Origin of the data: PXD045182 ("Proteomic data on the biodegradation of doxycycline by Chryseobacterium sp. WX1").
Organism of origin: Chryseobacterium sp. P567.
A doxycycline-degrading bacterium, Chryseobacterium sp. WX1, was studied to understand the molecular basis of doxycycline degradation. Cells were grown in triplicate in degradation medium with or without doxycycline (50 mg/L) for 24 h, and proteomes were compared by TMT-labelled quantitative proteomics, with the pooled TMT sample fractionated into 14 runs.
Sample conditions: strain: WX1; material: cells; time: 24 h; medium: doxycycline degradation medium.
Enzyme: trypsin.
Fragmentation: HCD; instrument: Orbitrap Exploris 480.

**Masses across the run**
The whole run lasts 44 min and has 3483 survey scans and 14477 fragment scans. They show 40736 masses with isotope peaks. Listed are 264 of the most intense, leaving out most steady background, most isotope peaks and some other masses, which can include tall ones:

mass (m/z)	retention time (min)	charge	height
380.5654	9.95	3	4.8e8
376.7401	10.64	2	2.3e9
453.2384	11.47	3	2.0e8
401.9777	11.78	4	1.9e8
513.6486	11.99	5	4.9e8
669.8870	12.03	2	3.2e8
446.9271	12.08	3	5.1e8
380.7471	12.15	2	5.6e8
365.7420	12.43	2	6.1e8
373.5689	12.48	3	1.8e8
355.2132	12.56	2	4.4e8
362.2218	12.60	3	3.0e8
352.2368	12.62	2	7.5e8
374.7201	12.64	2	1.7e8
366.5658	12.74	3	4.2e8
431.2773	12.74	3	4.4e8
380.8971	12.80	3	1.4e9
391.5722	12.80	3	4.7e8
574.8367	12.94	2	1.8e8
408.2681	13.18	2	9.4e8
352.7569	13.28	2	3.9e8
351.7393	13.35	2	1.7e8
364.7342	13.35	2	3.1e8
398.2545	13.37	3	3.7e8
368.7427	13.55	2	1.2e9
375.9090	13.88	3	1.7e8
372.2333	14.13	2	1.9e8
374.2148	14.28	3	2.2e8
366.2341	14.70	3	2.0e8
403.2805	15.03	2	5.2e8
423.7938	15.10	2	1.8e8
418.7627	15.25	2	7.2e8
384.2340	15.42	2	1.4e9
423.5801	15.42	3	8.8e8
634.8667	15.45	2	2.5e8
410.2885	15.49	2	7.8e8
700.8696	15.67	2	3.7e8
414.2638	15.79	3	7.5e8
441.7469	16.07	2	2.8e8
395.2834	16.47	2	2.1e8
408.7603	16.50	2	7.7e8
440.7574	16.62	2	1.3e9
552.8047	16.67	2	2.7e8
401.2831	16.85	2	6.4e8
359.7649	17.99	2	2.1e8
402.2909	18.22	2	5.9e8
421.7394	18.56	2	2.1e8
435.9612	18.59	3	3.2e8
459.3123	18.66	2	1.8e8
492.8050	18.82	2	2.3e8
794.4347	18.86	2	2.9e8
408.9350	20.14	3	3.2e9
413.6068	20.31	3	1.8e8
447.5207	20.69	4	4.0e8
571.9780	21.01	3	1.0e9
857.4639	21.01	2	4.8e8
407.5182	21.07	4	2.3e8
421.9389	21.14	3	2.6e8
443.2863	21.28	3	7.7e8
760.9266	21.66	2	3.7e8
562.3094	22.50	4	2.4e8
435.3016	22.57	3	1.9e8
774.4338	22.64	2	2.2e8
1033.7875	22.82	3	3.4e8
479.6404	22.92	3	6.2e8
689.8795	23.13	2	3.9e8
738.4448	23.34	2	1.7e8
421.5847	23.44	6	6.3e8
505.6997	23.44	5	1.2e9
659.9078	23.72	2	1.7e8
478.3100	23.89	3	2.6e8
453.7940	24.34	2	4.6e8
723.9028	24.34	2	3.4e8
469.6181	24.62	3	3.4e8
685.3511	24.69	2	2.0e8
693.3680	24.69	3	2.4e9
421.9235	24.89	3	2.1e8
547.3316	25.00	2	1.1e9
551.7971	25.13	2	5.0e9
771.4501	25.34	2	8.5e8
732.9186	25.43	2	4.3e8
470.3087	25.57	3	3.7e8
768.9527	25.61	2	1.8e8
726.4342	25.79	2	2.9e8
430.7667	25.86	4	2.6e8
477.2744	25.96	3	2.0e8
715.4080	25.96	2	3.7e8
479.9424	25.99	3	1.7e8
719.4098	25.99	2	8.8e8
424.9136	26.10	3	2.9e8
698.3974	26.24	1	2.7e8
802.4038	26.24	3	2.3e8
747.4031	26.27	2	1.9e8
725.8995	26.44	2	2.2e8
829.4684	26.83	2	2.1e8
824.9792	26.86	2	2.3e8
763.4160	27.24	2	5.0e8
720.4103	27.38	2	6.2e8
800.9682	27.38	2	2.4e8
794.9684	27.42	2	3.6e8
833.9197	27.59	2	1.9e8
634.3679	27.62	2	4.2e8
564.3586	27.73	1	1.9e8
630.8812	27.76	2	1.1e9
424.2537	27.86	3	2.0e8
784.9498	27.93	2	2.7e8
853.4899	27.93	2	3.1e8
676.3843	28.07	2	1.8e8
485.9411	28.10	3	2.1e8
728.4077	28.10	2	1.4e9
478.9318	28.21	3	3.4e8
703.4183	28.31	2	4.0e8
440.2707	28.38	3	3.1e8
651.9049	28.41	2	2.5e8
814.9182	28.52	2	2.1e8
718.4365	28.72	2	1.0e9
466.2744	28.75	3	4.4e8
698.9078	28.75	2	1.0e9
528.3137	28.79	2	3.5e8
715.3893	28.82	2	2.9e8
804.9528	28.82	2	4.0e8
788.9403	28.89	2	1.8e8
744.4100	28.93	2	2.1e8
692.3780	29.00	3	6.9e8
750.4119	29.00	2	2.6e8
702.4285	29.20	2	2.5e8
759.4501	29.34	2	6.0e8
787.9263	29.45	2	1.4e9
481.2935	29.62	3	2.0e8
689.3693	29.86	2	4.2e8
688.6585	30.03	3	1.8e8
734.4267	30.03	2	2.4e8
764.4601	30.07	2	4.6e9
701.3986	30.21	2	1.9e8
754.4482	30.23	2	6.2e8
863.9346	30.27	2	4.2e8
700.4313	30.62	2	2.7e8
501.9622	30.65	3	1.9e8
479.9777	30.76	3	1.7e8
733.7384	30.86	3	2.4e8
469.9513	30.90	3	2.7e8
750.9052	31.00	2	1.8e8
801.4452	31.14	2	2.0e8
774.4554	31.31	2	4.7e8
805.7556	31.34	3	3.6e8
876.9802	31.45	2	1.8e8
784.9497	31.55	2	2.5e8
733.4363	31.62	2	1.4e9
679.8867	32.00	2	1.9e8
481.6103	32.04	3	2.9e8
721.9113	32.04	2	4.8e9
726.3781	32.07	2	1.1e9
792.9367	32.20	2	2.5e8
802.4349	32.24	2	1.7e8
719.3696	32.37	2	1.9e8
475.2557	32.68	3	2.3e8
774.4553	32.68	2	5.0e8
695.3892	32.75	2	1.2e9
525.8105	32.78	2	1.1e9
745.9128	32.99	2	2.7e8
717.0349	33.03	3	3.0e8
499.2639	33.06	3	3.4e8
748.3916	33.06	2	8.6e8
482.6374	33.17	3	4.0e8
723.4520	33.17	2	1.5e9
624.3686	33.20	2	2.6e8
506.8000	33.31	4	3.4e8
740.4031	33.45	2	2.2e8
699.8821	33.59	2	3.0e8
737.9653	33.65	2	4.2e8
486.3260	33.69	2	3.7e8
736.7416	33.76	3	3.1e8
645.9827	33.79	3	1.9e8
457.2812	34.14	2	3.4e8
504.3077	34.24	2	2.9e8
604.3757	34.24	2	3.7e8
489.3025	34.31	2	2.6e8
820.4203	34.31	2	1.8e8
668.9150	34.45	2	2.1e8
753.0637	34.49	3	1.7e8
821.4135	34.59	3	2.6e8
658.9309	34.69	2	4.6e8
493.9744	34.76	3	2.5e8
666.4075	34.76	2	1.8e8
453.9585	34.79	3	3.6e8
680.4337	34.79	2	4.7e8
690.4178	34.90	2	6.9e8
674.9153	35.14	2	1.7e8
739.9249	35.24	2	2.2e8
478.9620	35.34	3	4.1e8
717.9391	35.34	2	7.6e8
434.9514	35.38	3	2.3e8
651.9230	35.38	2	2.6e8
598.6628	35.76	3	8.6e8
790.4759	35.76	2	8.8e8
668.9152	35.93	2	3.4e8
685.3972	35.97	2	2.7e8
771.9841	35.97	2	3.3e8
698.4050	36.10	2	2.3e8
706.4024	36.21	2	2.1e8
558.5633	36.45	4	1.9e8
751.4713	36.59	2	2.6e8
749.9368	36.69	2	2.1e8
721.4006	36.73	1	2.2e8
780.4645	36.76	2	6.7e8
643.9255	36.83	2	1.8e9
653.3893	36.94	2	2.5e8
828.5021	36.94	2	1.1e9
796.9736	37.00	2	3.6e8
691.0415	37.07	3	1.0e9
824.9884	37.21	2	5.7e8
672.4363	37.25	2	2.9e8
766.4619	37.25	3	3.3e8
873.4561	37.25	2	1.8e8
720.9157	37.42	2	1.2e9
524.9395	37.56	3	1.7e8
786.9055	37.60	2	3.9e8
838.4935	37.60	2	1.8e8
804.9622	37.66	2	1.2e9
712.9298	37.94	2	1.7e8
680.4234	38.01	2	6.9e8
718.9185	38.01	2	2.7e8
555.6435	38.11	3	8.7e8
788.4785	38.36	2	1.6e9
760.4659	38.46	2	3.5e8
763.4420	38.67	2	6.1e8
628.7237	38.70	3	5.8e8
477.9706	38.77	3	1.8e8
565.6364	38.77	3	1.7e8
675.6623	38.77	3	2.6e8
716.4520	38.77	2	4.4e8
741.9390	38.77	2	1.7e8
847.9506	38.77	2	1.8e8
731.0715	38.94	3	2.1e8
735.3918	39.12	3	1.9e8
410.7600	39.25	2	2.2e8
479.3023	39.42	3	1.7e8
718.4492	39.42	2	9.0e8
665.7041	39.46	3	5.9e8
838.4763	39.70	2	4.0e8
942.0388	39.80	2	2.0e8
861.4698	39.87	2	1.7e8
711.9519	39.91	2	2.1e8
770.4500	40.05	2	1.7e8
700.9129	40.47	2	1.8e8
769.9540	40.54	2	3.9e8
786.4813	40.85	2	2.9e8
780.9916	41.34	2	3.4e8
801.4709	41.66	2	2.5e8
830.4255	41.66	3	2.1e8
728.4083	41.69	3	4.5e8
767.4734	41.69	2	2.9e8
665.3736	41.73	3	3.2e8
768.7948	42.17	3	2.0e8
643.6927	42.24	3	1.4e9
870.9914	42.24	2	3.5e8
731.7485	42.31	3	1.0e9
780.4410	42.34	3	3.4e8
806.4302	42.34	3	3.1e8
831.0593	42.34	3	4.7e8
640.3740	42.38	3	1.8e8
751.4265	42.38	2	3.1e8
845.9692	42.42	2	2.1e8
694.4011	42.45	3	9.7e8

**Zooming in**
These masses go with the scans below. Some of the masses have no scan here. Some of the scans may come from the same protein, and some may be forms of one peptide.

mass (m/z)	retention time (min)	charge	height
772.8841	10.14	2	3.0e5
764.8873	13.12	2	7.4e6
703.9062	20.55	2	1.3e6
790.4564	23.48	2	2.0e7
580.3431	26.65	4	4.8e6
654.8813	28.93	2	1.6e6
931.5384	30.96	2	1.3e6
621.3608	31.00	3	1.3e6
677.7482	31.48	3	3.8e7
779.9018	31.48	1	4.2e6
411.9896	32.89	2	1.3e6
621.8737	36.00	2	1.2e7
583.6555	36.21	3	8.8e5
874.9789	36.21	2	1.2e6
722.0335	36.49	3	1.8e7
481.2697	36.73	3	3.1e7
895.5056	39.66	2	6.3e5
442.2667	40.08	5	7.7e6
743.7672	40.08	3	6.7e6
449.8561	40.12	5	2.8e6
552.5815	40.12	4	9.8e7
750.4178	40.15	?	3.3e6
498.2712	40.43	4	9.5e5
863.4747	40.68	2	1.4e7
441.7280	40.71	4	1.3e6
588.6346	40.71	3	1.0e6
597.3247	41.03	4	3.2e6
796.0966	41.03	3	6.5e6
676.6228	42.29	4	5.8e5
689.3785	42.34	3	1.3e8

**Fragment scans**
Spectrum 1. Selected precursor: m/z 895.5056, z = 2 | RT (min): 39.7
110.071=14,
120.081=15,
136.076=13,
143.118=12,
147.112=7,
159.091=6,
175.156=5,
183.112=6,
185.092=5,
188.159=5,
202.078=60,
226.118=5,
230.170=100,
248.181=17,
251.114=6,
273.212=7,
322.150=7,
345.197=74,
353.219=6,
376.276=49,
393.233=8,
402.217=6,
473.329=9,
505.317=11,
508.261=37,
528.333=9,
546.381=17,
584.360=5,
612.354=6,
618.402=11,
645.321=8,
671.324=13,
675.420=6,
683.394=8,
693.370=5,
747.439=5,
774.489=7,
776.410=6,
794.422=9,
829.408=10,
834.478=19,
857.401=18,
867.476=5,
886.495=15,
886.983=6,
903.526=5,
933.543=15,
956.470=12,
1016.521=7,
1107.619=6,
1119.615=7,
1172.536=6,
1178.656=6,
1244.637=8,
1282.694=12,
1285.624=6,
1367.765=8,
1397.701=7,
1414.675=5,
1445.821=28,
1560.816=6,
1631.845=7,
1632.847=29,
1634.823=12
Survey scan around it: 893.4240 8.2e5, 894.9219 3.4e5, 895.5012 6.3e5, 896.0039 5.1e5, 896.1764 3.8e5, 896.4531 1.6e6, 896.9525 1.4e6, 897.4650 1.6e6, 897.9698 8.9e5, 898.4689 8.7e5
Annotation: 376.276 = y1 +K(tmt), 546.381 = y3 +GI, 675.420 = y4 +E, 774.489 = y5 +V, 903.526 = y6 +E, 1107.619 = y8 +GF, 1178.656 = y9 +A, 1445.821 = y12 +GPL, 345.197 = b1 +(tmt)-N(deam), 402.217 = b2 +G, 612.354 = b4 +PL, 683.394 = b5 +A, 1016.521 = b8 +GFE, 1244.637 = b10 +VE, 1397.701 = b12-NH3, 584.360 = a4, 886.495 = precursor-H2O++, 886.983 = precursor-NH3++, 120.081 = immonium F, 230.170 = tag ion
Peptide: (tmt)-N(deam)GPLAGFEVEGIK(tmt) (almost certain, 99%)

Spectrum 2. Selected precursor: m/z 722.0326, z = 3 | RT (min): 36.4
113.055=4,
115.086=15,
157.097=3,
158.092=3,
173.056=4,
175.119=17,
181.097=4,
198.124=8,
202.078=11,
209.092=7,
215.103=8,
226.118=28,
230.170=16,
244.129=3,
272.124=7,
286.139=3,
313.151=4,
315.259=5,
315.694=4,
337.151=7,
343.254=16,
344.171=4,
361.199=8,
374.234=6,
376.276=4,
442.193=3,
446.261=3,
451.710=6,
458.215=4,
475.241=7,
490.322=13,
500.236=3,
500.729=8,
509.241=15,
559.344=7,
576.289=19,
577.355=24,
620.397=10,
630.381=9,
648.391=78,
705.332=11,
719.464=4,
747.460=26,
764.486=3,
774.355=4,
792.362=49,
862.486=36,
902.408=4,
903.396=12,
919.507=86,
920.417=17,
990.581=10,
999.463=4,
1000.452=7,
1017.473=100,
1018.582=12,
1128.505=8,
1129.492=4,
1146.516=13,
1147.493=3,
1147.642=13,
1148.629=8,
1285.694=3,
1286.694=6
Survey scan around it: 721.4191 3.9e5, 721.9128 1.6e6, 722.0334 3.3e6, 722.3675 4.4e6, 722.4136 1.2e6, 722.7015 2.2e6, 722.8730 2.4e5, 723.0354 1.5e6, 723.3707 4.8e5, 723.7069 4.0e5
Annotation: 175.119 = y1 +R, 361.199 = y2 +W, 475.241 = y3 +N, 576.289 = y4 +T, 705.332 = y5 +E, 792.362 = y6 +S, 920.417 = y7 +Q, 1017.473 = y8 +P, 509.241 = y8++, 1146.516 = y9 +E, 343.254 = b1 +(tmt)-L, 490.322 = b2 +F, 577.355 = b3 +S, 648.391 = b4 +A, 747.460 = b5 +V, 862.486 = b6 +D, 919.507 = b7 +G, 1018.582 = b8 +V, 158.092 = y1-NH3, 344.171 = y2-NH3, 458.215 = y3-NH3, 774.355 = y6-H2O, 902.408 = y7-H2O, 903.396 = y7-NH3, 451.710 = y7-H2O++, 999.463 = y8-H2O, 1000.452 = y8-NH3, 500.236 = y8-H2O++, 500.729 = y8-NH3++, 1128.505 = y9-H2O, 1129.492 = y9-NH3, 559.344 = b3-H2O, 630.381 = b4-H2O, 315.259 = a1, 620.397 = a4, 719.464 = a5, 990.581 = a8, 157.097 = int. GV, 173.056 = int. DG, 198.124 = int. PQ-CO, 215.103 = int. VD, 226.118 = int. PQ, 272.124 = int. VDG, 286.139 = int. AVD, 313.151 = int. PQS, 442.193 = int. EPQS, 230.170 = tag ion
Peptide: (tmt)-LFSAVDGVEPQSETNWR (almost certain, 99%)

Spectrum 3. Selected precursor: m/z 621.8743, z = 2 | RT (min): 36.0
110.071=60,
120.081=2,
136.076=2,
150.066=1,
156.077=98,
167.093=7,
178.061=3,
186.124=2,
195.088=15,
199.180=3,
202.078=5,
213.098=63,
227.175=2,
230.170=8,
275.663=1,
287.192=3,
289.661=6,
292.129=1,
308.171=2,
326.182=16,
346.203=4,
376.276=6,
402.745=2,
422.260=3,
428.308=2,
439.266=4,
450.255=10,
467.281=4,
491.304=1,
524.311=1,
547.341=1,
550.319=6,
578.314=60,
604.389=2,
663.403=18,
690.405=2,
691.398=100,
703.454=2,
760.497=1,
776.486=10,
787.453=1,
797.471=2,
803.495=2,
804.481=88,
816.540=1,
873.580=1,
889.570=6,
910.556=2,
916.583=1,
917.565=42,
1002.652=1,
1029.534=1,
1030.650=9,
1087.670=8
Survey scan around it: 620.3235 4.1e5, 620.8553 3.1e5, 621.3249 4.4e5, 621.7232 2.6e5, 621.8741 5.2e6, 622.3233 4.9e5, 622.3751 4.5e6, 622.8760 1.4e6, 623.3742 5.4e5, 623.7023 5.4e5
Annotation: 156.077 = y1 +H, 213.098 = y2 +G, 326.182 = y3 +L, 439.266 = y4 +I, 287.192 = b1 +(tmt)-G, 450.255 = b2 +Y, 578.314 = b3 +Q, 691.398 = b4 +I, 804.481 = b5 +I, 917.565 = b6 +I, 1030.650 = b7 +L, 1087.670 = b8 +G, 195.088 = y2-H2O, 308.171 = y3-H2O, 787.453 = b5-NH3, 422.260 = a2, 550.319 = a3, 663.403 = a4, 776.486 = a5, 889.570 = a6, 1002.652 = a7, 199.180 = int. II-CO, 227.175 = int. II, 292.129 = int. YQ, 110.071 = immonium H, 136.076 = immonium Y, 230.170 = tag ion
Peptide: (tmt)-GYQIIILGH (almost certain, 99%)

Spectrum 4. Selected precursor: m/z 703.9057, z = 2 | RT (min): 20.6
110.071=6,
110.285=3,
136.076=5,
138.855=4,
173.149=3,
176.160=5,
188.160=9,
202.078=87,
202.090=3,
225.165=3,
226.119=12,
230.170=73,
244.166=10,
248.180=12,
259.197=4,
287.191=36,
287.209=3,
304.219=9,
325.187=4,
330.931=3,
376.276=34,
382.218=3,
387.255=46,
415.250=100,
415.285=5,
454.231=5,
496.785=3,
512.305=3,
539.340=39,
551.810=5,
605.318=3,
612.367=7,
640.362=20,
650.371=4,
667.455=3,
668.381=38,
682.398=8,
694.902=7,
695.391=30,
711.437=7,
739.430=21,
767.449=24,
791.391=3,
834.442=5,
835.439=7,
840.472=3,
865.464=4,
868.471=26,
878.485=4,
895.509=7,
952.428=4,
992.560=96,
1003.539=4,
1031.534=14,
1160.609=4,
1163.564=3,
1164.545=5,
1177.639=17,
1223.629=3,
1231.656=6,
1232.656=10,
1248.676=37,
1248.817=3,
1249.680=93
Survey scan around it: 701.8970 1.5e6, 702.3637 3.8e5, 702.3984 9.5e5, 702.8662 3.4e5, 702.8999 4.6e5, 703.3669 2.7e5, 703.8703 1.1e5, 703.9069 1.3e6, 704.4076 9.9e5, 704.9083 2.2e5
Annotation: 376.276 = y1 +K(tmt), 539.340 = y2 +Y, 668.381 = y3 +E, 767.449 = y4 +V, 895.509 = y5 +Q, 992.560 = y6 +P, 496.785 = y6++, 287.191 = b1 +(tmt)-G, 415.250 = b2 +Q, 512.305 = b3 +P, 640.362 = b4 +Q, 739.430 = b5 +V, 868.471 = b6 +E, 1031.534 = b7 +Y, 650.371 = y3-H2O, 878.485 = y5-NH3, 551.810 = y7-H2O++, 259.197 = a1, 387.255 = a2, 612.367 = a4, 711.437 = a5, 840.472 = a6, 1003.539 = a7, 694.902 = precursor-H2O++, 695.391 = precursor-NH3++, 226.119 = int. QP, 325.187 = int. PQV, 454.231 = int. PQVE, 136.076 = immonium Y, 230.170 = tag ion
Peptide: (tmt)-GQPQVEYK(tmt) (almost certain, 99%)

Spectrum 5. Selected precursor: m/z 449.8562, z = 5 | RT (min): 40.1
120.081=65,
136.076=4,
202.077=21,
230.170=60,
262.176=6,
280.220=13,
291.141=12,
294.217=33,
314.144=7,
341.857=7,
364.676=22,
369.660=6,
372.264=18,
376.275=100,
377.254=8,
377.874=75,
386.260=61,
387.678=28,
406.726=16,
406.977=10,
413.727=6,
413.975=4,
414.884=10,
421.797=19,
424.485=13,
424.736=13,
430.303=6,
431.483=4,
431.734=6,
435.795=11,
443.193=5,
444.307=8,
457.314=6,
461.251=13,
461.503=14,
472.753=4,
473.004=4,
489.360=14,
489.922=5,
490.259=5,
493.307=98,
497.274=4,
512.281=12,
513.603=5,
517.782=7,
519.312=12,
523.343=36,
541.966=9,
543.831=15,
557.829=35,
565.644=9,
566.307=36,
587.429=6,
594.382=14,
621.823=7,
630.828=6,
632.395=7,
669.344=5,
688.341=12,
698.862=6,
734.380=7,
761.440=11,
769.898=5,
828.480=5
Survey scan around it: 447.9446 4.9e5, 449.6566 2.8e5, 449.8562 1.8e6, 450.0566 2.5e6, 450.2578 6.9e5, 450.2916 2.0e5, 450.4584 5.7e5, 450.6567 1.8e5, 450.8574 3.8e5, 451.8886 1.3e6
Annotation: nothing assigned
Peptide: not identified

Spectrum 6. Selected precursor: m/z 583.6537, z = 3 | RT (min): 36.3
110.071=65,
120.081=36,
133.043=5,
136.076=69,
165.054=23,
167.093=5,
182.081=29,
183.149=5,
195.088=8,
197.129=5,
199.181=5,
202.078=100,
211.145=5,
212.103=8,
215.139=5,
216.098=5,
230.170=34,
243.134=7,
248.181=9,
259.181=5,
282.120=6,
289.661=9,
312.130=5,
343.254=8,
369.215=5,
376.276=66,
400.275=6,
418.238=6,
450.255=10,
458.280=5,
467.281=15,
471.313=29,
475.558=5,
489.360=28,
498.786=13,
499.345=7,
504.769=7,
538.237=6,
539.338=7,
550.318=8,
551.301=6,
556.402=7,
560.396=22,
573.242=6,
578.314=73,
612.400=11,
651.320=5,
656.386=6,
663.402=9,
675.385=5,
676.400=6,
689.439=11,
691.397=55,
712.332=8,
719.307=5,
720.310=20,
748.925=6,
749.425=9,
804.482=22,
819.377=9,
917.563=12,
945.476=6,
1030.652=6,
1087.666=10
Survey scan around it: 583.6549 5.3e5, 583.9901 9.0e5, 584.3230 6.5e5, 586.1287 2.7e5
Relative to scan 3, this peptide measures about 506.21 Da heavier. The peaks in common include that scan's b2, b3, b4, b5, b6, b7 and b8. Moved by the same mass: that scan's y2 to 719.307 (y7 here), y4 to 945.476 (y9 here).
Annotation: 182.081 = y1 +Y, 719.307 = y7, 945.476 = y9 +IL, 450.255 = b2 +(tmt)-GY, 578.314 = b3 +Q, 691.397 = b4 +I, 804.482 = b5 +I, 917.563 = b6 +I, 1030.652 = b7 +L, 1087.666 = b8 +G, 656.386 = b10++ +HS, 748.925 = b12++ +QG, 550.318 = a3, 663.402 = a4, 282.120 = int. GHS, 110.071 = immonium H, 136.076 = immonium Y, 230.170 = tag ion, 749.425 = b12++ M+1
Peptide: (tmt)-GYQIIILGHSQGAY (almost certain, 99%)

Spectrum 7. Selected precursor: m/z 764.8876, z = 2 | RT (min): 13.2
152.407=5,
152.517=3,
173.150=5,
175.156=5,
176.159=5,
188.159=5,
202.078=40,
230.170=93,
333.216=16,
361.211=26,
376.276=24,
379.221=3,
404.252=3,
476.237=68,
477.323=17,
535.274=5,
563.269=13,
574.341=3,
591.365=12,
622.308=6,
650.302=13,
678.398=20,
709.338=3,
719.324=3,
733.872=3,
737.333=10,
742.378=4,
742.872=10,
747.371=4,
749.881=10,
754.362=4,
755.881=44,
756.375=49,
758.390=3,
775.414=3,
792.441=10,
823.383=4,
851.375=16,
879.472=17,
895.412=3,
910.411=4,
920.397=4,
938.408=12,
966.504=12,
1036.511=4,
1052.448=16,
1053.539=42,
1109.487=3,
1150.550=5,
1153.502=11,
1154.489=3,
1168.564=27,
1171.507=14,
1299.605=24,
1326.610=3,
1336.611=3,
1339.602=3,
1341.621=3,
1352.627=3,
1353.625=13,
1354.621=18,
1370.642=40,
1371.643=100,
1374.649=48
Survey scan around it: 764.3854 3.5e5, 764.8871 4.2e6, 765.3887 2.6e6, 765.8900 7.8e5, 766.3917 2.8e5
Annotation: 376.276 = y1 +K(tmt), 477.323 = y2 +T, 591.365 = y3 +N, 678.398 = y4 +S, 792.441 = y5 +N, 879.472 = y6 +S, 966.504 = y7 +S, 1053.539 = y8 +S, 1168.564 = y9 +D, 361.211 = b1 +(tmt)-M, 476.237 = b2 +D, 563.269 = b3 +S, 650.302 = b4 +S, 737.333 = b5 +S, 851.375 = b6 +N, 938.408 = b7 +S, 1052.448 = b8 +N, 1153.502 = b9 +T, 574.341 = y3-NH3, 775.414 = y5-NH3, 1036.511 = y8-NH3, 1150.550 = y9-H2O, 719.324 = b5-H2O, 920.397 = b7-H2O, 333.216 = a1, 535.274 = a3, 622.308 = a4, 709.338 = a5, 823.383 = a6, 910.411 = a7, 755.881 = precursor-H2O++, 756.375 = precursor-NH3++, 230.170 = tag ion
Peptide: (tmt)-MDSSSNSNTK(tmt) (almost certain, 99%)

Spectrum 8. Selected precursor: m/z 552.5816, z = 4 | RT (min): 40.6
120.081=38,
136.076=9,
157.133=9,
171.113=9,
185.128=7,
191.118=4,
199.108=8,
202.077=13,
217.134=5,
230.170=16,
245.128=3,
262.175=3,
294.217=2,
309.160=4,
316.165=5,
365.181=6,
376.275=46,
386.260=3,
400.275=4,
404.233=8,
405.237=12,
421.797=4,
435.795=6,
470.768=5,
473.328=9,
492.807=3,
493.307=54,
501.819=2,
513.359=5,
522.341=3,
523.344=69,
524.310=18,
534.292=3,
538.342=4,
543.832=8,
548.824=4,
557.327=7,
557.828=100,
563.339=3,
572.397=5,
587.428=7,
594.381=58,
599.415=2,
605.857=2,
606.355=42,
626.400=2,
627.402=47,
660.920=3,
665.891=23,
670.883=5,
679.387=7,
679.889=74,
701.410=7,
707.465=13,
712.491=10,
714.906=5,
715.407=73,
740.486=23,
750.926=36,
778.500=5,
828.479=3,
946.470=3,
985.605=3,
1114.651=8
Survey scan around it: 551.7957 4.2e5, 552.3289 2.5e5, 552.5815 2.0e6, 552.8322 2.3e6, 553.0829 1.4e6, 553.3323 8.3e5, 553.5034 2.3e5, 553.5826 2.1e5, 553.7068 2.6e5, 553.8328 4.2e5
Annotation: 376.275 = y1 +K(tmt), 523.344 = y2 +F, 262.175 = y2++, 594.381 = y3 +A, 707.465 = y4 +L, 778.500 = y5 +A, 587.428 = b1 +(tmt)-K(tmt), 294.217 = b1++, 386.260 = b3++ +PS, 435.795 = b4++ +V, 985.605 = b5 +D, 493.307 = b5++, 1114.651 = b6 +E, 557.828 = b6++, 606.355 = b7++ +P, 679.889 = b8++ +F, 715.407 = b9++ +A, 750.926 = b10++ +A, 548.824 = b6-H2O++, 670.883 = b8-H2O++, 157.133 = int. AL-CO, 185.128 = int. AL, 217.134 = int. PF-CO, 245.128 = int. PF, 316.165 = int. PFA, 120.081 = immonium F, 230.170 = tag ion
Peptide: (tmt)-K(tmt)PSVDEPFAALAFK(tmt) (almost certain, 99%)

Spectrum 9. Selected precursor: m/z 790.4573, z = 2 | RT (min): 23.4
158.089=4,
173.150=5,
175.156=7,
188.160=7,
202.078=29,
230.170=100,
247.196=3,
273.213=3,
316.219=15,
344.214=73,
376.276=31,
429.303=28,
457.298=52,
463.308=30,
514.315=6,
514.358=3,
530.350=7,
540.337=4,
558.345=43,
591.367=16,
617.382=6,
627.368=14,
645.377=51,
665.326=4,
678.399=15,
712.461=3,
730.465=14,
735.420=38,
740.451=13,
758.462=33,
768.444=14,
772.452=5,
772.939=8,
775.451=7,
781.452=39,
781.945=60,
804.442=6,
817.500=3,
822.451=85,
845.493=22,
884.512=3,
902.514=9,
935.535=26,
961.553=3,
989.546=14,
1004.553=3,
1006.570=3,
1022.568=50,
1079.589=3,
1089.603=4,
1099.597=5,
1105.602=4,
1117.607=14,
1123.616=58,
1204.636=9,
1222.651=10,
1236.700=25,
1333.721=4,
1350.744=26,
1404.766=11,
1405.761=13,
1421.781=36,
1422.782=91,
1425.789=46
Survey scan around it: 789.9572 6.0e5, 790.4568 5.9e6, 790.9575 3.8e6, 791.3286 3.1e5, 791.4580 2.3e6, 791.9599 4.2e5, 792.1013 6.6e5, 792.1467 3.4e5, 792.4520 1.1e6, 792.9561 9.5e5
Annotation: 376.276 = y1 +K(tmt), 463.308 = y2 +S, 591.367 = y3 +Q, 678.399 = y4 +S, 735.420 = y5 +G, 822.451 = y6 +S, 935.535 = y7 +I, 1022.568 = y8 +S, 1123.616 = y9 +T, 1236.700 = y10 +L, 344.214 = b1 +(tmt)-N, 457.298 = b2 +L, 558.345 = b3 +T, 645.377 = b4 +S, 758.462 = b5 +I, 845.493 = b6 +S, 902.514 = b7 +G, 989.546 = b8 +S, 1117.607 = b9 +Q, 1204.636 = b10 +S, 804.442 = y6-H2O, 1004.553 = y8-H2O, 1105.602 = y9-H2O, 540.337 = b3-H2O, 627.368 = b4-H2O, 740.451 = b5-H2O, 884.512 = b7-H2O, 1099.597 = b9-H2O, 316.219 = a1, 429.303 = a2, 530.350 = a3, 617.382 = a4, 730.465 = a5, 817.500 = a6, 961.553 = a8, 781.452 = precursor-H2O++, 781.945 = precursor-NH3++, 230.170 = tag ion
Peptide: (tmt)-NLTSISGSQSK(tmt) (almost certain, 99%)

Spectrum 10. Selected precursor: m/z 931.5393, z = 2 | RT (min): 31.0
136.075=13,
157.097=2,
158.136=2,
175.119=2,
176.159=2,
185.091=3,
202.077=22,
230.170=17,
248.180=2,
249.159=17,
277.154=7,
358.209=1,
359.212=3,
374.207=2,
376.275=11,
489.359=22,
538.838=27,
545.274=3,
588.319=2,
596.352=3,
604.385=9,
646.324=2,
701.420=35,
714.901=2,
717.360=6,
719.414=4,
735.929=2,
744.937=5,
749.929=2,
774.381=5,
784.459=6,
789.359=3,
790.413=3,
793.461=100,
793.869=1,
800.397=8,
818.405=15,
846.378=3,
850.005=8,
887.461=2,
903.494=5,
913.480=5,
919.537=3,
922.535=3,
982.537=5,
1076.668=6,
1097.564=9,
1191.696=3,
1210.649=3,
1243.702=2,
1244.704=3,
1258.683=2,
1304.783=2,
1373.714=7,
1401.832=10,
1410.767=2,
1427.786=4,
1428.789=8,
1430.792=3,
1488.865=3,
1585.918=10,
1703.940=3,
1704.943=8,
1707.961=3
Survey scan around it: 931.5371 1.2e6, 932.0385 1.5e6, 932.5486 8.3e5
Annotation: 376.275 = y1 +K(tmt), 489.359 = y2 +I, 604.385 = y3 +D, 719.414 = y4 +D, 1076.668 = y5 +K(tmt), 1191.696 = y6 +D, 596.352 = y6++, 1304.783 = y7 +L, 1401.832 = y8 +P, 701.420 = y8++, 1488.865 = y9 +S, 744.937 = y9++, 1585.918 = y10 +P, 793.461 = y10++, 850.005 = y11++ +L, 277.154 = b2 +YL, 374.207 = b3 +P, 1258.683 = b9, 1373.714 = b10 +D, 735.929 = y9-H2O++, 784.459 = y10-H2O++, 249.159 = a2, 922.535 = precursor-H2O++, 157.097 = int. PS-CO, 185.091 = int. PS, 588.319 = int. DK(tmt)D, 913.480 = int. PLDK(tmt)DD, 136.075 = immonium Y, 230.170 = tag ion
Peptide: YLPSPLDK(tmt)DDIK(tmt) (almost certain, 99%)

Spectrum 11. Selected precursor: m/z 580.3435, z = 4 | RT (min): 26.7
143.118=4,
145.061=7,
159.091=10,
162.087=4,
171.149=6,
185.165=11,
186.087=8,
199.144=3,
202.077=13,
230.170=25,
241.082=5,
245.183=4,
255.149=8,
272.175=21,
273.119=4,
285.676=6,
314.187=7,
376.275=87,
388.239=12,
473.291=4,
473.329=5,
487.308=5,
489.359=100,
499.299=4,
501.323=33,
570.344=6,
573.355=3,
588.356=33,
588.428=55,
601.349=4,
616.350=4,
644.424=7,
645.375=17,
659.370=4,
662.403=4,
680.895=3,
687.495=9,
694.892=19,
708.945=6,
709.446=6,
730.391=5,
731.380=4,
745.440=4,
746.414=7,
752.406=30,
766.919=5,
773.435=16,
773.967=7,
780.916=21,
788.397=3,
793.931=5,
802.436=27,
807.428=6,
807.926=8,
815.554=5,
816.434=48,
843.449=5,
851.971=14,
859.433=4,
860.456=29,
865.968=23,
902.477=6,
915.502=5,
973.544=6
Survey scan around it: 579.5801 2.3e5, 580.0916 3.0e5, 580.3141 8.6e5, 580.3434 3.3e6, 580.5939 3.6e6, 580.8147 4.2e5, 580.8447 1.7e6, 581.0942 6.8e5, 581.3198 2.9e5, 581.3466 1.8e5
Annotation: 376.275 = y1 +K(tmt), 489.359 = y2 +I, 245.183 = y2++, 588.428 = y3 +V, 687.495 = y4 +V, 815.554 = y6 +GA, 644.424 = y8++ +K(tmt)N(deam), 708.945 = y9++ +E, 388.239 = b2 +(tmt)-GT, 501.323 = b3 +I, 588.356 = b4 +S, 645.375 = b5 +G, 773.435 = b6 +Q, 902.477 = b7 +E, 694.892 = b9++ +EK(tmt), 752.406 = b10++ +N(deam), 780.916 = b11++ +G, 816.434 = b12++ +A, 865.968 = b13++ +V, 915.502 = b14++ +V, 570.344 = b4-H2O, 807.428 = b12-H2O++, 807.926 = b12-NH3++, 473.329 = a3, 745.440 = a6, 145.061 = int. SG, 171.149 = int. VV-CO, 186.087 = int. GQ, 199.144 = int. VV, 273.119 = int. SGQ, 473.291 = int. K(tmt)N(deam), 487.308 = int. EK(tmt), 601.349 = int. K(tmt)N(deam)GA, 616.350 = int. EEK(tmt), 731.380 = int. EEK(tmt)N(deam), 230.170 = tag ion, 709.446 = y9++ M+1
Peptide: (tmt)-GTISGQEEK(tmt)N(deam)GAVVIK(tmt) (almost certain, 99%)

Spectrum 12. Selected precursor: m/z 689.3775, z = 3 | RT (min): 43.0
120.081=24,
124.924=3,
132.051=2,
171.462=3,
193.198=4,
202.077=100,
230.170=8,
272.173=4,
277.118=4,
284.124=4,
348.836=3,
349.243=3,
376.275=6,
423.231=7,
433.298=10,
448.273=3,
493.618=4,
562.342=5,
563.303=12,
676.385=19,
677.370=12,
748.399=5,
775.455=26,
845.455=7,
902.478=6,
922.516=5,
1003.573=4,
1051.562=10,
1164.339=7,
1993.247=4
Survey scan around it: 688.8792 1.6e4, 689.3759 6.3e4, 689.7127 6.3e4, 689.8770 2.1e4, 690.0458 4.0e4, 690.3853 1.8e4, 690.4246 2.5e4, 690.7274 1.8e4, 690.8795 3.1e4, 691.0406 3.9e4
Annotation: 376.275 = y1 +K(tmt), 433.298 = y2 +G, 562.342 = y3 +E, 677.370 = y4 +D, 748.399 = y5 +A, 845.455 = y6 +P, 423.231 = y6++, 902.478 = y7 +G, 448.273 = b2 +(tmt)-FA, 563.303 = b3 +D, 676.385 = b4 +I, 775.455 = b5 +V, 922.516 = b6 +F, 1051.562 = b7 +E, 349.243 = a1, 277.118 = int. FE, 284.124 = int. PAD, 120.081 = immonium F, 230.170 = tag ion
Peptide: (tmt)-FADIVFELGPADEGK(tmt) (about even, 60%); or (tmt)-FADIVFEIGPADEGK(tmt) (less likely, 35%)
Mass alone cannot separate the I and L versions.

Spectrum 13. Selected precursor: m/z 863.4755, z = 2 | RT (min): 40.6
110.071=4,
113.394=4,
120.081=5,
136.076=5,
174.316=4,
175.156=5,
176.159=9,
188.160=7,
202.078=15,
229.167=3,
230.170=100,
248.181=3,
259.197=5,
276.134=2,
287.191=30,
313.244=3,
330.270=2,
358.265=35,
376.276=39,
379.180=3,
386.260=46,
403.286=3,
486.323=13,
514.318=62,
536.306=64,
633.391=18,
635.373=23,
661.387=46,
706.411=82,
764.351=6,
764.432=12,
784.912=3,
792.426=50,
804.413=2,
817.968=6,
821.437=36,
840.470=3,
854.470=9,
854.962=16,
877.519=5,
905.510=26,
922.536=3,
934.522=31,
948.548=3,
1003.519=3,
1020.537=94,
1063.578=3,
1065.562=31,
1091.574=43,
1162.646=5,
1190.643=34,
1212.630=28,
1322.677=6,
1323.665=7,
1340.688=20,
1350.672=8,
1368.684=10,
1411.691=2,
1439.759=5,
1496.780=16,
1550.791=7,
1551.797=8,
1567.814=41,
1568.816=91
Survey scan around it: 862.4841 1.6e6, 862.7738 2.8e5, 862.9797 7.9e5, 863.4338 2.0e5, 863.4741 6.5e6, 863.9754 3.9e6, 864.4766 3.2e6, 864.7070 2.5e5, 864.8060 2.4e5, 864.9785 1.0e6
Annotation: 376.276 = y1 +K(tmt), 536.306 = y2 +C(cam), 635.373 = y3 +V, 706.411 = y4 +A, 821.437 = y5 +D, 934.522 = y6 +L, 1065.562 = y7 +M, 1212.630 = y8 +F, 1340.688 = y9 +Q, 1439.759 = y10 +V, 287.191 = b1 +(tmt)-G, 386.260 = b2 +V, 514.318 = b3 +Q, 661.387 = b4 +F, 792.426 = b5 +M, 905.510 = b6 +L, 1020.537 = b7 +D, 1091.574 = b8 +A, 1190.643 = b9 +V, 1350.672 = b10 +C(cam), 804.413 = y5-NH3, 1322.677 = y9-H2O, 1323.665 = y9-NH3, 1003.519 = b7-NH3, 259.197 = a1, 358.265 = a2, 486.323 = a3, 633.391 = a4, 764.432 = a5, 877.519 = a6, 1063.578 = a8, 1162.646 = a9, 854.470 = precursor-H2O++, 854.962 = precursor-NH3++, 276.134 = int. QF, 120.081 = immonium F, 230.170 = tag ion
Peptide: (tmt)-GVQFMLDAVC(cam)K(tmt) (almost certain, 99%)

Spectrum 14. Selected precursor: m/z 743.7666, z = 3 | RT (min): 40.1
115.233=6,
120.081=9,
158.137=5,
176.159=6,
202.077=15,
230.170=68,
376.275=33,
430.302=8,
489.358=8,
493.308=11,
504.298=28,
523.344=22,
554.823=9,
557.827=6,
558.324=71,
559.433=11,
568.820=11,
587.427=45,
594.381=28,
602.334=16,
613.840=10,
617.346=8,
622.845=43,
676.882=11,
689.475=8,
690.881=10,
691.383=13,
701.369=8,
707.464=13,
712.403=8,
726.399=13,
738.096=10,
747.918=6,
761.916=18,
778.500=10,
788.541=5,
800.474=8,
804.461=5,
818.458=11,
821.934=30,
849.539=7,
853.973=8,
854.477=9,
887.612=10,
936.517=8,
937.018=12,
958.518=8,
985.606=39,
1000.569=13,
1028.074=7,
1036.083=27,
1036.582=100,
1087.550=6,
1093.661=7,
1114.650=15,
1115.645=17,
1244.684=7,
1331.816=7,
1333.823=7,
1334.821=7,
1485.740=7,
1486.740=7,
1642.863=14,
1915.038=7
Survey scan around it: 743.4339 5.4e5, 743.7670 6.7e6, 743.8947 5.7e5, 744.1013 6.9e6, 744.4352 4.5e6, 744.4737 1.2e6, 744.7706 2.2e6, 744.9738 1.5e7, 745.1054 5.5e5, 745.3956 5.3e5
Annotation: nothing assigned
Peptide: no reliable match

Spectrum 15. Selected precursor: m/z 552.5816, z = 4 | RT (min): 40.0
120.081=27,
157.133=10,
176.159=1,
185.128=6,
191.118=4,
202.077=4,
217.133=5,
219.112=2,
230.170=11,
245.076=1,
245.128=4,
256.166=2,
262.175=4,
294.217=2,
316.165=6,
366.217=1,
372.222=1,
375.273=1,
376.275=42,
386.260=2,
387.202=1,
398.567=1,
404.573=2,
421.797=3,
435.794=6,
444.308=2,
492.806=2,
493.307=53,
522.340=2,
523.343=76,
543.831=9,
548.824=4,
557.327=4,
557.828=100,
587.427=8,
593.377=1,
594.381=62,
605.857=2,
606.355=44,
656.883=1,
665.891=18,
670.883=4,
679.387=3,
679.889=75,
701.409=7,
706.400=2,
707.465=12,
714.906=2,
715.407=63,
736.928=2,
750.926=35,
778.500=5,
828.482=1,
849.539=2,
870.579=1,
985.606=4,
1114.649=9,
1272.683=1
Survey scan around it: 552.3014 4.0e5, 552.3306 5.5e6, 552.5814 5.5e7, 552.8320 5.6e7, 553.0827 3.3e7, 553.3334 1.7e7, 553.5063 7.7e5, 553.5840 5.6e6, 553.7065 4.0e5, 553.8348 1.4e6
Same precursor as scan 8. The peaks in common include that scan's b9++, b10++, y1, y2, y2++, y3, y4 and y5.
Annotation: 376.275 = y1 +K(tmt), 523.343 = y2 +F, 262.175 = y2++, 594.381 = y3 +A, 707.465 = y4 +L, 778.500 = y5 +A, 849.539 = y6 +A, 587.427 = b1 +(tmt)-K(tmt), 294.217 = b1++, 386.260 = b3++ +PS, 870.579 = b4 +V, 435.794 = b4++, 985.606 = b5 +D, 493.307 = b5++, 1114.649 = b6 +E, 557.828 = b6++, 606.355 = b7++ +P, 679.889 = b8++ +F, 715.407 = b9++ +A, 750.926 = b10++ +A, 548.824 = b6-H2O++, 670.883 = b8-H2O++, 706.400 = b9-H2O++, 157.133 = int. AL-CO, 185.128 = int. AL, 191.118 = int. FA-CO, 217.133 = int. PF-CO, 219.112 = int. FA, 245.076 = int. DE, 245.128 = int. PF, 256.166 = int. AAL, 316.165 = int. PFA, 387.202 = int. PFAA, 120.081 = immonium F, 230.170 = tag ion
Peptide: (tmt)-K(tmt)PSVDEPFAALAFK(tmt) (almost certain, 99%)

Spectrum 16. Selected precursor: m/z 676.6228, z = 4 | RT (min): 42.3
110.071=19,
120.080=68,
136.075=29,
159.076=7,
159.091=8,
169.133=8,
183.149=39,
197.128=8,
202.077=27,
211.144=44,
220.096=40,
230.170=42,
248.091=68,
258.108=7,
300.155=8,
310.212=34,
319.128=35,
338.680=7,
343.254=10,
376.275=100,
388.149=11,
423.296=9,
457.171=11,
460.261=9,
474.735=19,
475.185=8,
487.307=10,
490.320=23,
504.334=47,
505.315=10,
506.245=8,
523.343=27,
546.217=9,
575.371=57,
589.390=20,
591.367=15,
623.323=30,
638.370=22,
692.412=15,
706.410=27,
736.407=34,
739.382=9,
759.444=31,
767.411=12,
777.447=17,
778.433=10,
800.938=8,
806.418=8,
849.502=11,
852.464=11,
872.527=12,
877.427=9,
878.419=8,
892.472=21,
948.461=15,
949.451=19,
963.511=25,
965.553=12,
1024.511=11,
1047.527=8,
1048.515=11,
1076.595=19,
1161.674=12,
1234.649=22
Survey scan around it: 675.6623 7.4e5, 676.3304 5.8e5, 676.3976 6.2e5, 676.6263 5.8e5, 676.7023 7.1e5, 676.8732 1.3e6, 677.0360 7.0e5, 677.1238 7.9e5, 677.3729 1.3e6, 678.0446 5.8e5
Annotation: 376.275 = y1 +K(tmt), 523.343 = y2 +F, 638.370 = y3 +D, 767.411 = y4 +E, 1024.511 = y7 +GAE, 1234.649 = y9 +PI, 506.245 = b2 +(tmt)-EM(ox), 877.427 = b6, 948.461 = b7 +A, 1047.527 = b8 +V, 258.108 = int. GAE, 310.212 = int. VPI, 423.296 = int. PIVL, 120.080 = immonium F, 230.170 = tag ion
Peptide: (tmt)-EM(ox)LGSNAVPIVLPIGAEEDFK(tmt) (almost certain, 99%)

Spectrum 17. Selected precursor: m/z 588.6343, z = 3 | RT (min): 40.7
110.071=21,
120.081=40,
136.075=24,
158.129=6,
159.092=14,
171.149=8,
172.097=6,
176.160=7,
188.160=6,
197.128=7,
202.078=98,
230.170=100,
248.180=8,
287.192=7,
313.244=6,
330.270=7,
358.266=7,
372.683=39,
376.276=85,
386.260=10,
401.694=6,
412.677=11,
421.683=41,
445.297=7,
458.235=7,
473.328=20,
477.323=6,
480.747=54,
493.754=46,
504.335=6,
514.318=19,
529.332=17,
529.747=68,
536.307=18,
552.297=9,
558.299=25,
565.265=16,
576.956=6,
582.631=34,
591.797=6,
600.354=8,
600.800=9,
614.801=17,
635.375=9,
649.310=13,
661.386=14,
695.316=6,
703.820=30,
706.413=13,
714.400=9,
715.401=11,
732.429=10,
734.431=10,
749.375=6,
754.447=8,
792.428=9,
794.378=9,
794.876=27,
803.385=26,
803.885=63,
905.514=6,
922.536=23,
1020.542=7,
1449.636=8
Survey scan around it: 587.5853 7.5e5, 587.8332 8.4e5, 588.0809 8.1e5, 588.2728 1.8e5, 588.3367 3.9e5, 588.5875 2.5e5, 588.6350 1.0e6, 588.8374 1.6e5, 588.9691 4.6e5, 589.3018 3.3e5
Against scan 13, the neutral mass is about 37.94 Da heavier. Recurring here: scan 13's b3, b4, b5, b6, y1, y2, y3 and y4.
Annotation: 376.276 = y1 +K(tmt), 536.307 = y2 +C(cam), 635.375 = y3 +V, 706.413 = y4 +A, 287.192 = b1 +(tmt)-G, 386.260 = b2 +V, 514.318 = b3 +Q, 661.386 = b4 +F, 792.428 = b5 +M, 905.514 = b6 +L, 421.683 = y5-NH3++, 358.266 = a2, 582.631 = precursor-H2O+++, 120.081 = immonium F, 230.170 = tag ion
Peptide: (tmt)-GVQFMLDAVC(cam)K(tmt) with a calcium ion in place of two protons (+37.947 Da); the site is not settled (highly likely, 90%)

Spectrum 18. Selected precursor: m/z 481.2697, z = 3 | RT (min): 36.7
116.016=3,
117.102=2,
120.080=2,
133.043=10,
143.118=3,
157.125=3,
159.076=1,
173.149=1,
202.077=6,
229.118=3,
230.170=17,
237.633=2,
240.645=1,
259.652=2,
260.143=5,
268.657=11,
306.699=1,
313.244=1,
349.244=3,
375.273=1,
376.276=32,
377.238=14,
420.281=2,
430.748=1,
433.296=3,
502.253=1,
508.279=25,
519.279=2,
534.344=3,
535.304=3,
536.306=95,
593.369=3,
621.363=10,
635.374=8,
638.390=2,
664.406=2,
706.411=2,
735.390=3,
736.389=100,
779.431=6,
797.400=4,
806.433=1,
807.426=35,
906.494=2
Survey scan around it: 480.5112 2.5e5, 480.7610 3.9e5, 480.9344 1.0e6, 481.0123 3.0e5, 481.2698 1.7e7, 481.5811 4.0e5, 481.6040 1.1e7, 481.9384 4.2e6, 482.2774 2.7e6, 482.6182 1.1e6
Against scan 13, the neutral mass is about 284.15 Da lighter. Recurring here: that scan's y1, y2, y3 and y4. Moved by the same mass: scan 13's b4 to 377.238 (b1 here), b5 to 508.279 (b2 here), b6 to 621.363 (b3 here), b7 to 736.389 (b4 here), b8 to 807.426 (b5 here).
Annotation: 376.276 = y1 +K(tmt), 536.306 = y2 +C(cam), 268.657 = y2++, 635.374 = y3 +V, 706.411 = y4 +A, 377.238 = b1 +(tmt)-F, 508.279 = b2 +M, 621.363 = b3 +L, 736.389 = b4 +D, 807.426 = b5 +A, 906.494 = b6 +V, 519.279 = y2-NH3, 260.143 = y2-NH3++, 349.244 = a1, 593.369 = a3, 779.431 = a5, 229.118 = int. LD, 120.080 = immonium F, 133.043 = immonium C(cam), 230.170 = tag ion
Peptide: (tmt)-FMLDAVC(cam)K(tmt) (almost certain, 99%)

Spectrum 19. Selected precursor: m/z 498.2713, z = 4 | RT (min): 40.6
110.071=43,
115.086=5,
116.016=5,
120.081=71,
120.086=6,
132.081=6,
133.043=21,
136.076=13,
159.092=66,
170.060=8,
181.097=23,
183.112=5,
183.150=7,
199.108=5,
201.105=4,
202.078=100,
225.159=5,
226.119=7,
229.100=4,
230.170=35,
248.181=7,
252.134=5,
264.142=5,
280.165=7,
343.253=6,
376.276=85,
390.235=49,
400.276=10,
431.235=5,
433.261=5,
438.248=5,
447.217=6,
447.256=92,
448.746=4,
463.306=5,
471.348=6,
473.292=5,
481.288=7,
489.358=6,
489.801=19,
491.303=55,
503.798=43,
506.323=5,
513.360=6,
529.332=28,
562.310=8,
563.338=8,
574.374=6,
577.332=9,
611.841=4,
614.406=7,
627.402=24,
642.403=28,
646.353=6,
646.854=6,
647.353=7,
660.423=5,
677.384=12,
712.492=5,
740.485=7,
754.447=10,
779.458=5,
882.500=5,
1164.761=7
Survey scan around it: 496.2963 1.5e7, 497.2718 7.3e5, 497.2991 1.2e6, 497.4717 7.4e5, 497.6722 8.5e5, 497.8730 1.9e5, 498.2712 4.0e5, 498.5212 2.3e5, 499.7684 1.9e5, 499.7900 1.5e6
Annotation: 376.276 = y1 +K(tmt), 491.303 = y2 +D, 677.384 = y3 +W, 343.253 = b1 +(tmt)-I, 642.403 = b4 +EGI, 779.458 = b5 +H, 390.235 = b5++, 447.256 = b6++ +N, 503.798 = b7++ +I, 577.332 = b8++ +F, 473.292 = y2-H2O, 438.248 = b6-H2O++, 614.406 = a4, 110.071 = immonium H, 120.081 = immonium F, 133.043 = immonium C(cam), 159.092 = immonium W, 230.170 = tag ion
Peptide: (tmt)-IEGIHNIFC(cam)WDK(tmt) (almost certain, 98%)

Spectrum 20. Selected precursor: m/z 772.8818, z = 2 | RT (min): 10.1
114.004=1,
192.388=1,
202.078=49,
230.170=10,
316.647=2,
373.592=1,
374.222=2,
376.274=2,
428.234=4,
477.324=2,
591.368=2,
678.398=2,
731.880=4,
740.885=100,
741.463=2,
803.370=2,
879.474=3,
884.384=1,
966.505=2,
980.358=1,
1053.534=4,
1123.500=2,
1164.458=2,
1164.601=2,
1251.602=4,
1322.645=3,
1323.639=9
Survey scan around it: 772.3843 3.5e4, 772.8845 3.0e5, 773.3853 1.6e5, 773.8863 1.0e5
Against scan 7, this peptide measures about 15.99 Da heavier. Recurring here: scan 7's y1, y2, y3, y4, y6, y7 and y8.
Annotation: 376.274 = y1 +K(tmt), 477.324 = y2 +T, 591.368 = y3 +N, 678.398 = y4 +S, 879.474 = y6 +SN, 966.505 = y7 +S, 1053.534 = y8 +S, 428.234 = b2-CH4SO, 803.370 = b6-CH4SO, 740.885 = precursor-CH4SO++, 230.170 = tag ion
Peptide: (tmt)-M(ox)DSSSNSNTK(tmt) (highly likely, 90%)

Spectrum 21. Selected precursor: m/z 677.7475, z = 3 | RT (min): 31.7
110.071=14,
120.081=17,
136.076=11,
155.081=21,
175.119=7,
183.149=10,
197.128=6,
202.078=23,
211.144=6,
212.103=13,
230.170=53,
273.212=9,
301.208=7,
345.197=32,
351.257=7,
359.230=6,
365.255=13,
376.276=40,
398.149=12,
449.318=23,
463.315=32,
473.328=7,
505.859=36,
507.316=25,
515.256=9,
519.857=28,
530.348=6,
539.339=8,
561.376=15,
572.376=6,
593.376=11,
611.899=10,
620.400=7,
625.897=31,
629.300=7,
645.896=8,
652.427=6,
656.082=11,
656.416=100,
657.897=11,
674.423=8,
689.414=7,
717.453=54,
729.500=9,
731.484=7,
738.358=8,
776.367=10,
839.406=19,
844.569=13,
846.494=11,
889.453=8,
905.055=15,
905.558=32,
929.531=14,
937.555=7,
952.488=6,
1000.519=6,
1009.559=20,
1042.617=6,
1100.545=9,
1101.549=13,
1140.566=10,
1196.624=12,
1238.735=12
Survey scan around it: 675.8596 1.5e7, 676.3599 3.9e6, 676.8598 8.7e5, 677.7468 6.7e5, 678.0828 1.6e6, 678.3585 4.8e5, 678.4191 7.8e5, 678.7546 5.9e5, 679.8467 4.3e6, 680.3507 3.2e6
Annotation: 376.276 = y1 +K(tmt), 507.316 = y2 +M, 620.400 = y3 +I, 717.453 = y4 +P, 359.230 = y4++, 846.494 = y5 +E, 301.208 = b1 +(tmt)-A, 729.500 = b3 +AK(tmt), 365.255 = b3++, 463.315 = b5++ +PV, 519.857 = b6++ +I, 593.376 = b7++ +M(ox), 657.897 = b8++ +E, 929.531 = y6-CH4SO, 1042.617 = y7-CH4SO, 1238.735 = y9-CH4SO, 273.212 = a1, 656.416 = precursor-CH4SO+++, 230.170 = tag ion
Peptide: (tmt)-AAK(tmt)PVIM(ox)EPIMK(tmt) (almost certain, 99%)

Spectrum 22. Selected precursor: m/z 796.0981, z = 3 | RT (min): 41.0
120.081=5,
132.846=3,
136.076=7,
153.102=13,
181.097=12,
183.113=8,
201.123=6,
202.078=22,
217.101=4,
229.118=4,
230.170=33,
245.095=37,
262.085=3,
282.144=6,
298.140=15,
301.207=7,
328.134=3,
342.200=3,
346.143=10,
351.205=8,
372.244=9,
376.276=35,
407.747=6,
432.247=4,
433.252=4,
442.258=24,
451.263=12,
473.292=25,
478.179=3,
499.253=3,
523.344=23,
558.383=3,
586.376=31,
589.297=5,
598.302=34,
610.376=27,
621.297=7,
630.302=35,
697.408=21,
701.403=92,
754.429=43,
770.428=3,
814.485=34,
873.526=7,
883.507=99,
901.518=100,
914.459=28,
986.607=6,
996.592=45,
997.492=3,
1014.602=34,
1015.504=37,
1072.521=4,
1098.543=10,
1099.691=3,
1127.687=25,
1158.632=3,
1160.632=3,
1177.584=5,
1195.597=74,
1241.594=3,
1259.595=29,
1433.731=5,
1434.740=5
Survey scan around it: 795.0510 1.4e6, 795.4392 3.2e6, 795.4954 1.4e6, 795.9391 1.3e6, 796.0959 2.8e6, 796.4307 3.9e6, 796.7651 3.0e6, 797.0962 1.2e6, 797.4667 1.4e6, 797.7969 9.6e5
Annotation: 376.276 = y1 +K(tmt), 523.344 = y2 +F, 610.376 = y3 +S, 697.408 = y4 +S, 754.429 = y5 +G, 914.459 = y6 +C(cam), 1015.504 = y7 +T, 1259.595 = y9 +PM(ox), 630.302 = y9++, 301.207 = b1 +(tmt)-A, 372.244 = b2 +A, 473.292 = b3 +T, 586.376 = b4 +I, 701.403 = b5 +D, 814.485 = b6 +L, 901.518 = b7 +S, 1014.602 = b8 +I, 1127.687 = b9 +I, 997.492 = y7-H2O, 499.253 = y7-H2O++, 1098.543 = y8-CH4SO, 1195.597 = y9-CH4SO, 1241.594 = y9-H2O, 598.302 = y9-CH4SO++, 621.297 = y9-H2O++, 883.507 = b7-H2O, 996.592 = b8-H2O, 558.383 = a4, 873.526 = a7, 986.607 = a8, 1099.691 = a9, 183.113 = int. LS-H2O, 201.123 = int. LS, 217.101 = int. PM(ox)-CO, 229.118 = int. ID, 245.095 = int. PM(ox), 262.085 = int. TC(cam), 328.134 = int. PM(ox)T-H2O, 342.200 = int. IDL, 346.143 = int. PM(ox)T, 120.081 = immonium F, 230.170 = tag ion
Peptide: (tmt)-AATIDLSIIPM(ox)TC(cam)GSSFK(tmt) (almost certain, 99%)

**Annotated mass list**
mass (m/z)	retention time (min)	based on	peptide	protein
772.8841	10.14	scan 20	(tmt)-M(ox)DSSSNSNTK(tmt)	LUD domain-containing protein (A0AAD1DWH1)
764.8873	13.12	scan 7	(tmt)-MDSSSNSNTK(tmt)	LUD domain-containing protein (A0AAD1DWH1)
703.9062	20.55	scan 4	(tmt)-GQPQVEYK(tmt)	fusA
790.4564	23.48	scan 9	(tmt)-NLTSISGSQSK(tmt)	LUD domain-containing protein (A0AAD1DWH1)
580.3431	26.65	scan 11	(tmt)-GTISGQEEK(tmt)N(deam)GAVVIK(tmt)	fusA
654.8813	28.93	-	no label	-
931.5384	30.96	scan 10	YLPSPLDK(tmt)DDIK(tmt)	fusA
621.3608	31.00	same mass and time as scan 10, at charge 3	YLPSPLDK(tmt)DDIK(tmt)	fusA
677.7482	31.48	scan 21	(tmt)-AAK(tmt)PVIM(ox)EPIMK(tmt)	fusA
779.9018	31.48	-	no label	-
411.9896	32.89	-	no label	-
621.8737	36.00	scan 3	(tmt)-GYQIIILGH	DUF3887 domain-containing protein (A0A411DNT4)
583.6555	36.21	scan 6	(tmt)-GYQIIILGHSQGAY	DUF3887 domain-containing protein (A0A411DNT4)
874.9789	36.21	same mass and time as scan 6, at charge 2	(tmt)-GYQIIILGHSQGAY	DUF3887 domain-containing protein (A0A411DNT4)
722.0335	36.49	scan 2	(tmt)-LFSAVDGVEPQSETNWR	fusA
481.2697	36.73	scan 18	(tmt)-FMLDAVC(cam)K(tmt)	fusA
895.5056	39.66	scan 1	(tmt)-N(deam)GPLAGFEVEGIK(tmt)	fusA
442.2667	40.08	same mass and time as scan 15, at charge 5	(tmt)-K(tmt)PSVDEPFAALAFK(tmt)	fusA
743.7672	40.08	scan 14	no label	-
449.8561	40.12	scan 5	no label	-
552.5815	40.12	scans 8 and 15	(tmt)-K(tmt)PSVDEPFAALAFK(tmt)	fusA
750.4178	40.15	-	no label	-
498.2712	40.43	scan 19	(tmt)-IEGIHNIFC(cam)WDK(tmt)	a variant or close relative of LUD domain-containing protein (A0AAD1DWH1)
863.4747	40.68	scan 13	(tmt)-GVQFMLDAVC(cam)K(tmt)	fusA
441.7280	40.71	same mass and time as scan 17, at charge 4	(tmt)-GVQFMLDAVC(cam)K(tmt) and a calcium ion in place of two protons (+37.947 Da), position not fixed by the fragments	fusA
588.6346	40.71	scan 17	(tmt)-GVQFMLDAVC(cam)K(tmt) + a calcium ion in place of two protons (+37.947 Da) (site open)	fusA
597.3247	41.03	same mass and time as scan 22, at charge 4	(tmt)-AATIDLSIIPM(ox)TC(cam)GSSFK(tmt)	fusA
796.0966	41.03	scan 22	(tmt)-AATIDLSIIPM(ox)TC(cam)GSSFK(tmt)	fusA
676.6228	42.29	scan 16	(tmt)-EM(ox)LGSNAVPIVLPIGAEEDFK(tmt)	fusA
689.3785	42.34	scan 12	(tmt)-FADIVFELGPADEGK(tmt) (I or L uncertain)	fusA

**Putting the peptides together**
- Scans 1, 2, 4, 8, 10, 11, 12, 13, 15, 16, 17, 18, 21 and 22: 12 peptides of Elongation factor G (fusA, A0A411DNN3, Chryseobacterium indologenes). These scans cover residues 116-132, 164-184, 259-276, 279-301, 314-327, 488-495, 518-532, 564-576, 608-619 and 641-656 of its 705 residues.
- Scans 3 and 6: 2 peptides of DUF3887 domain-containing protein (EU348_12915, A0A411DNT4, Chryseobacterium indologenes). These scans cover residues 231-244 of its 417 residues.
- Scans 7, 9, 19 and 20: 3 peptides of LUD domain-containing protein (EG352_16255, A0AAD1DWH1, Chryseobacterium indologenes) or of its close relatives.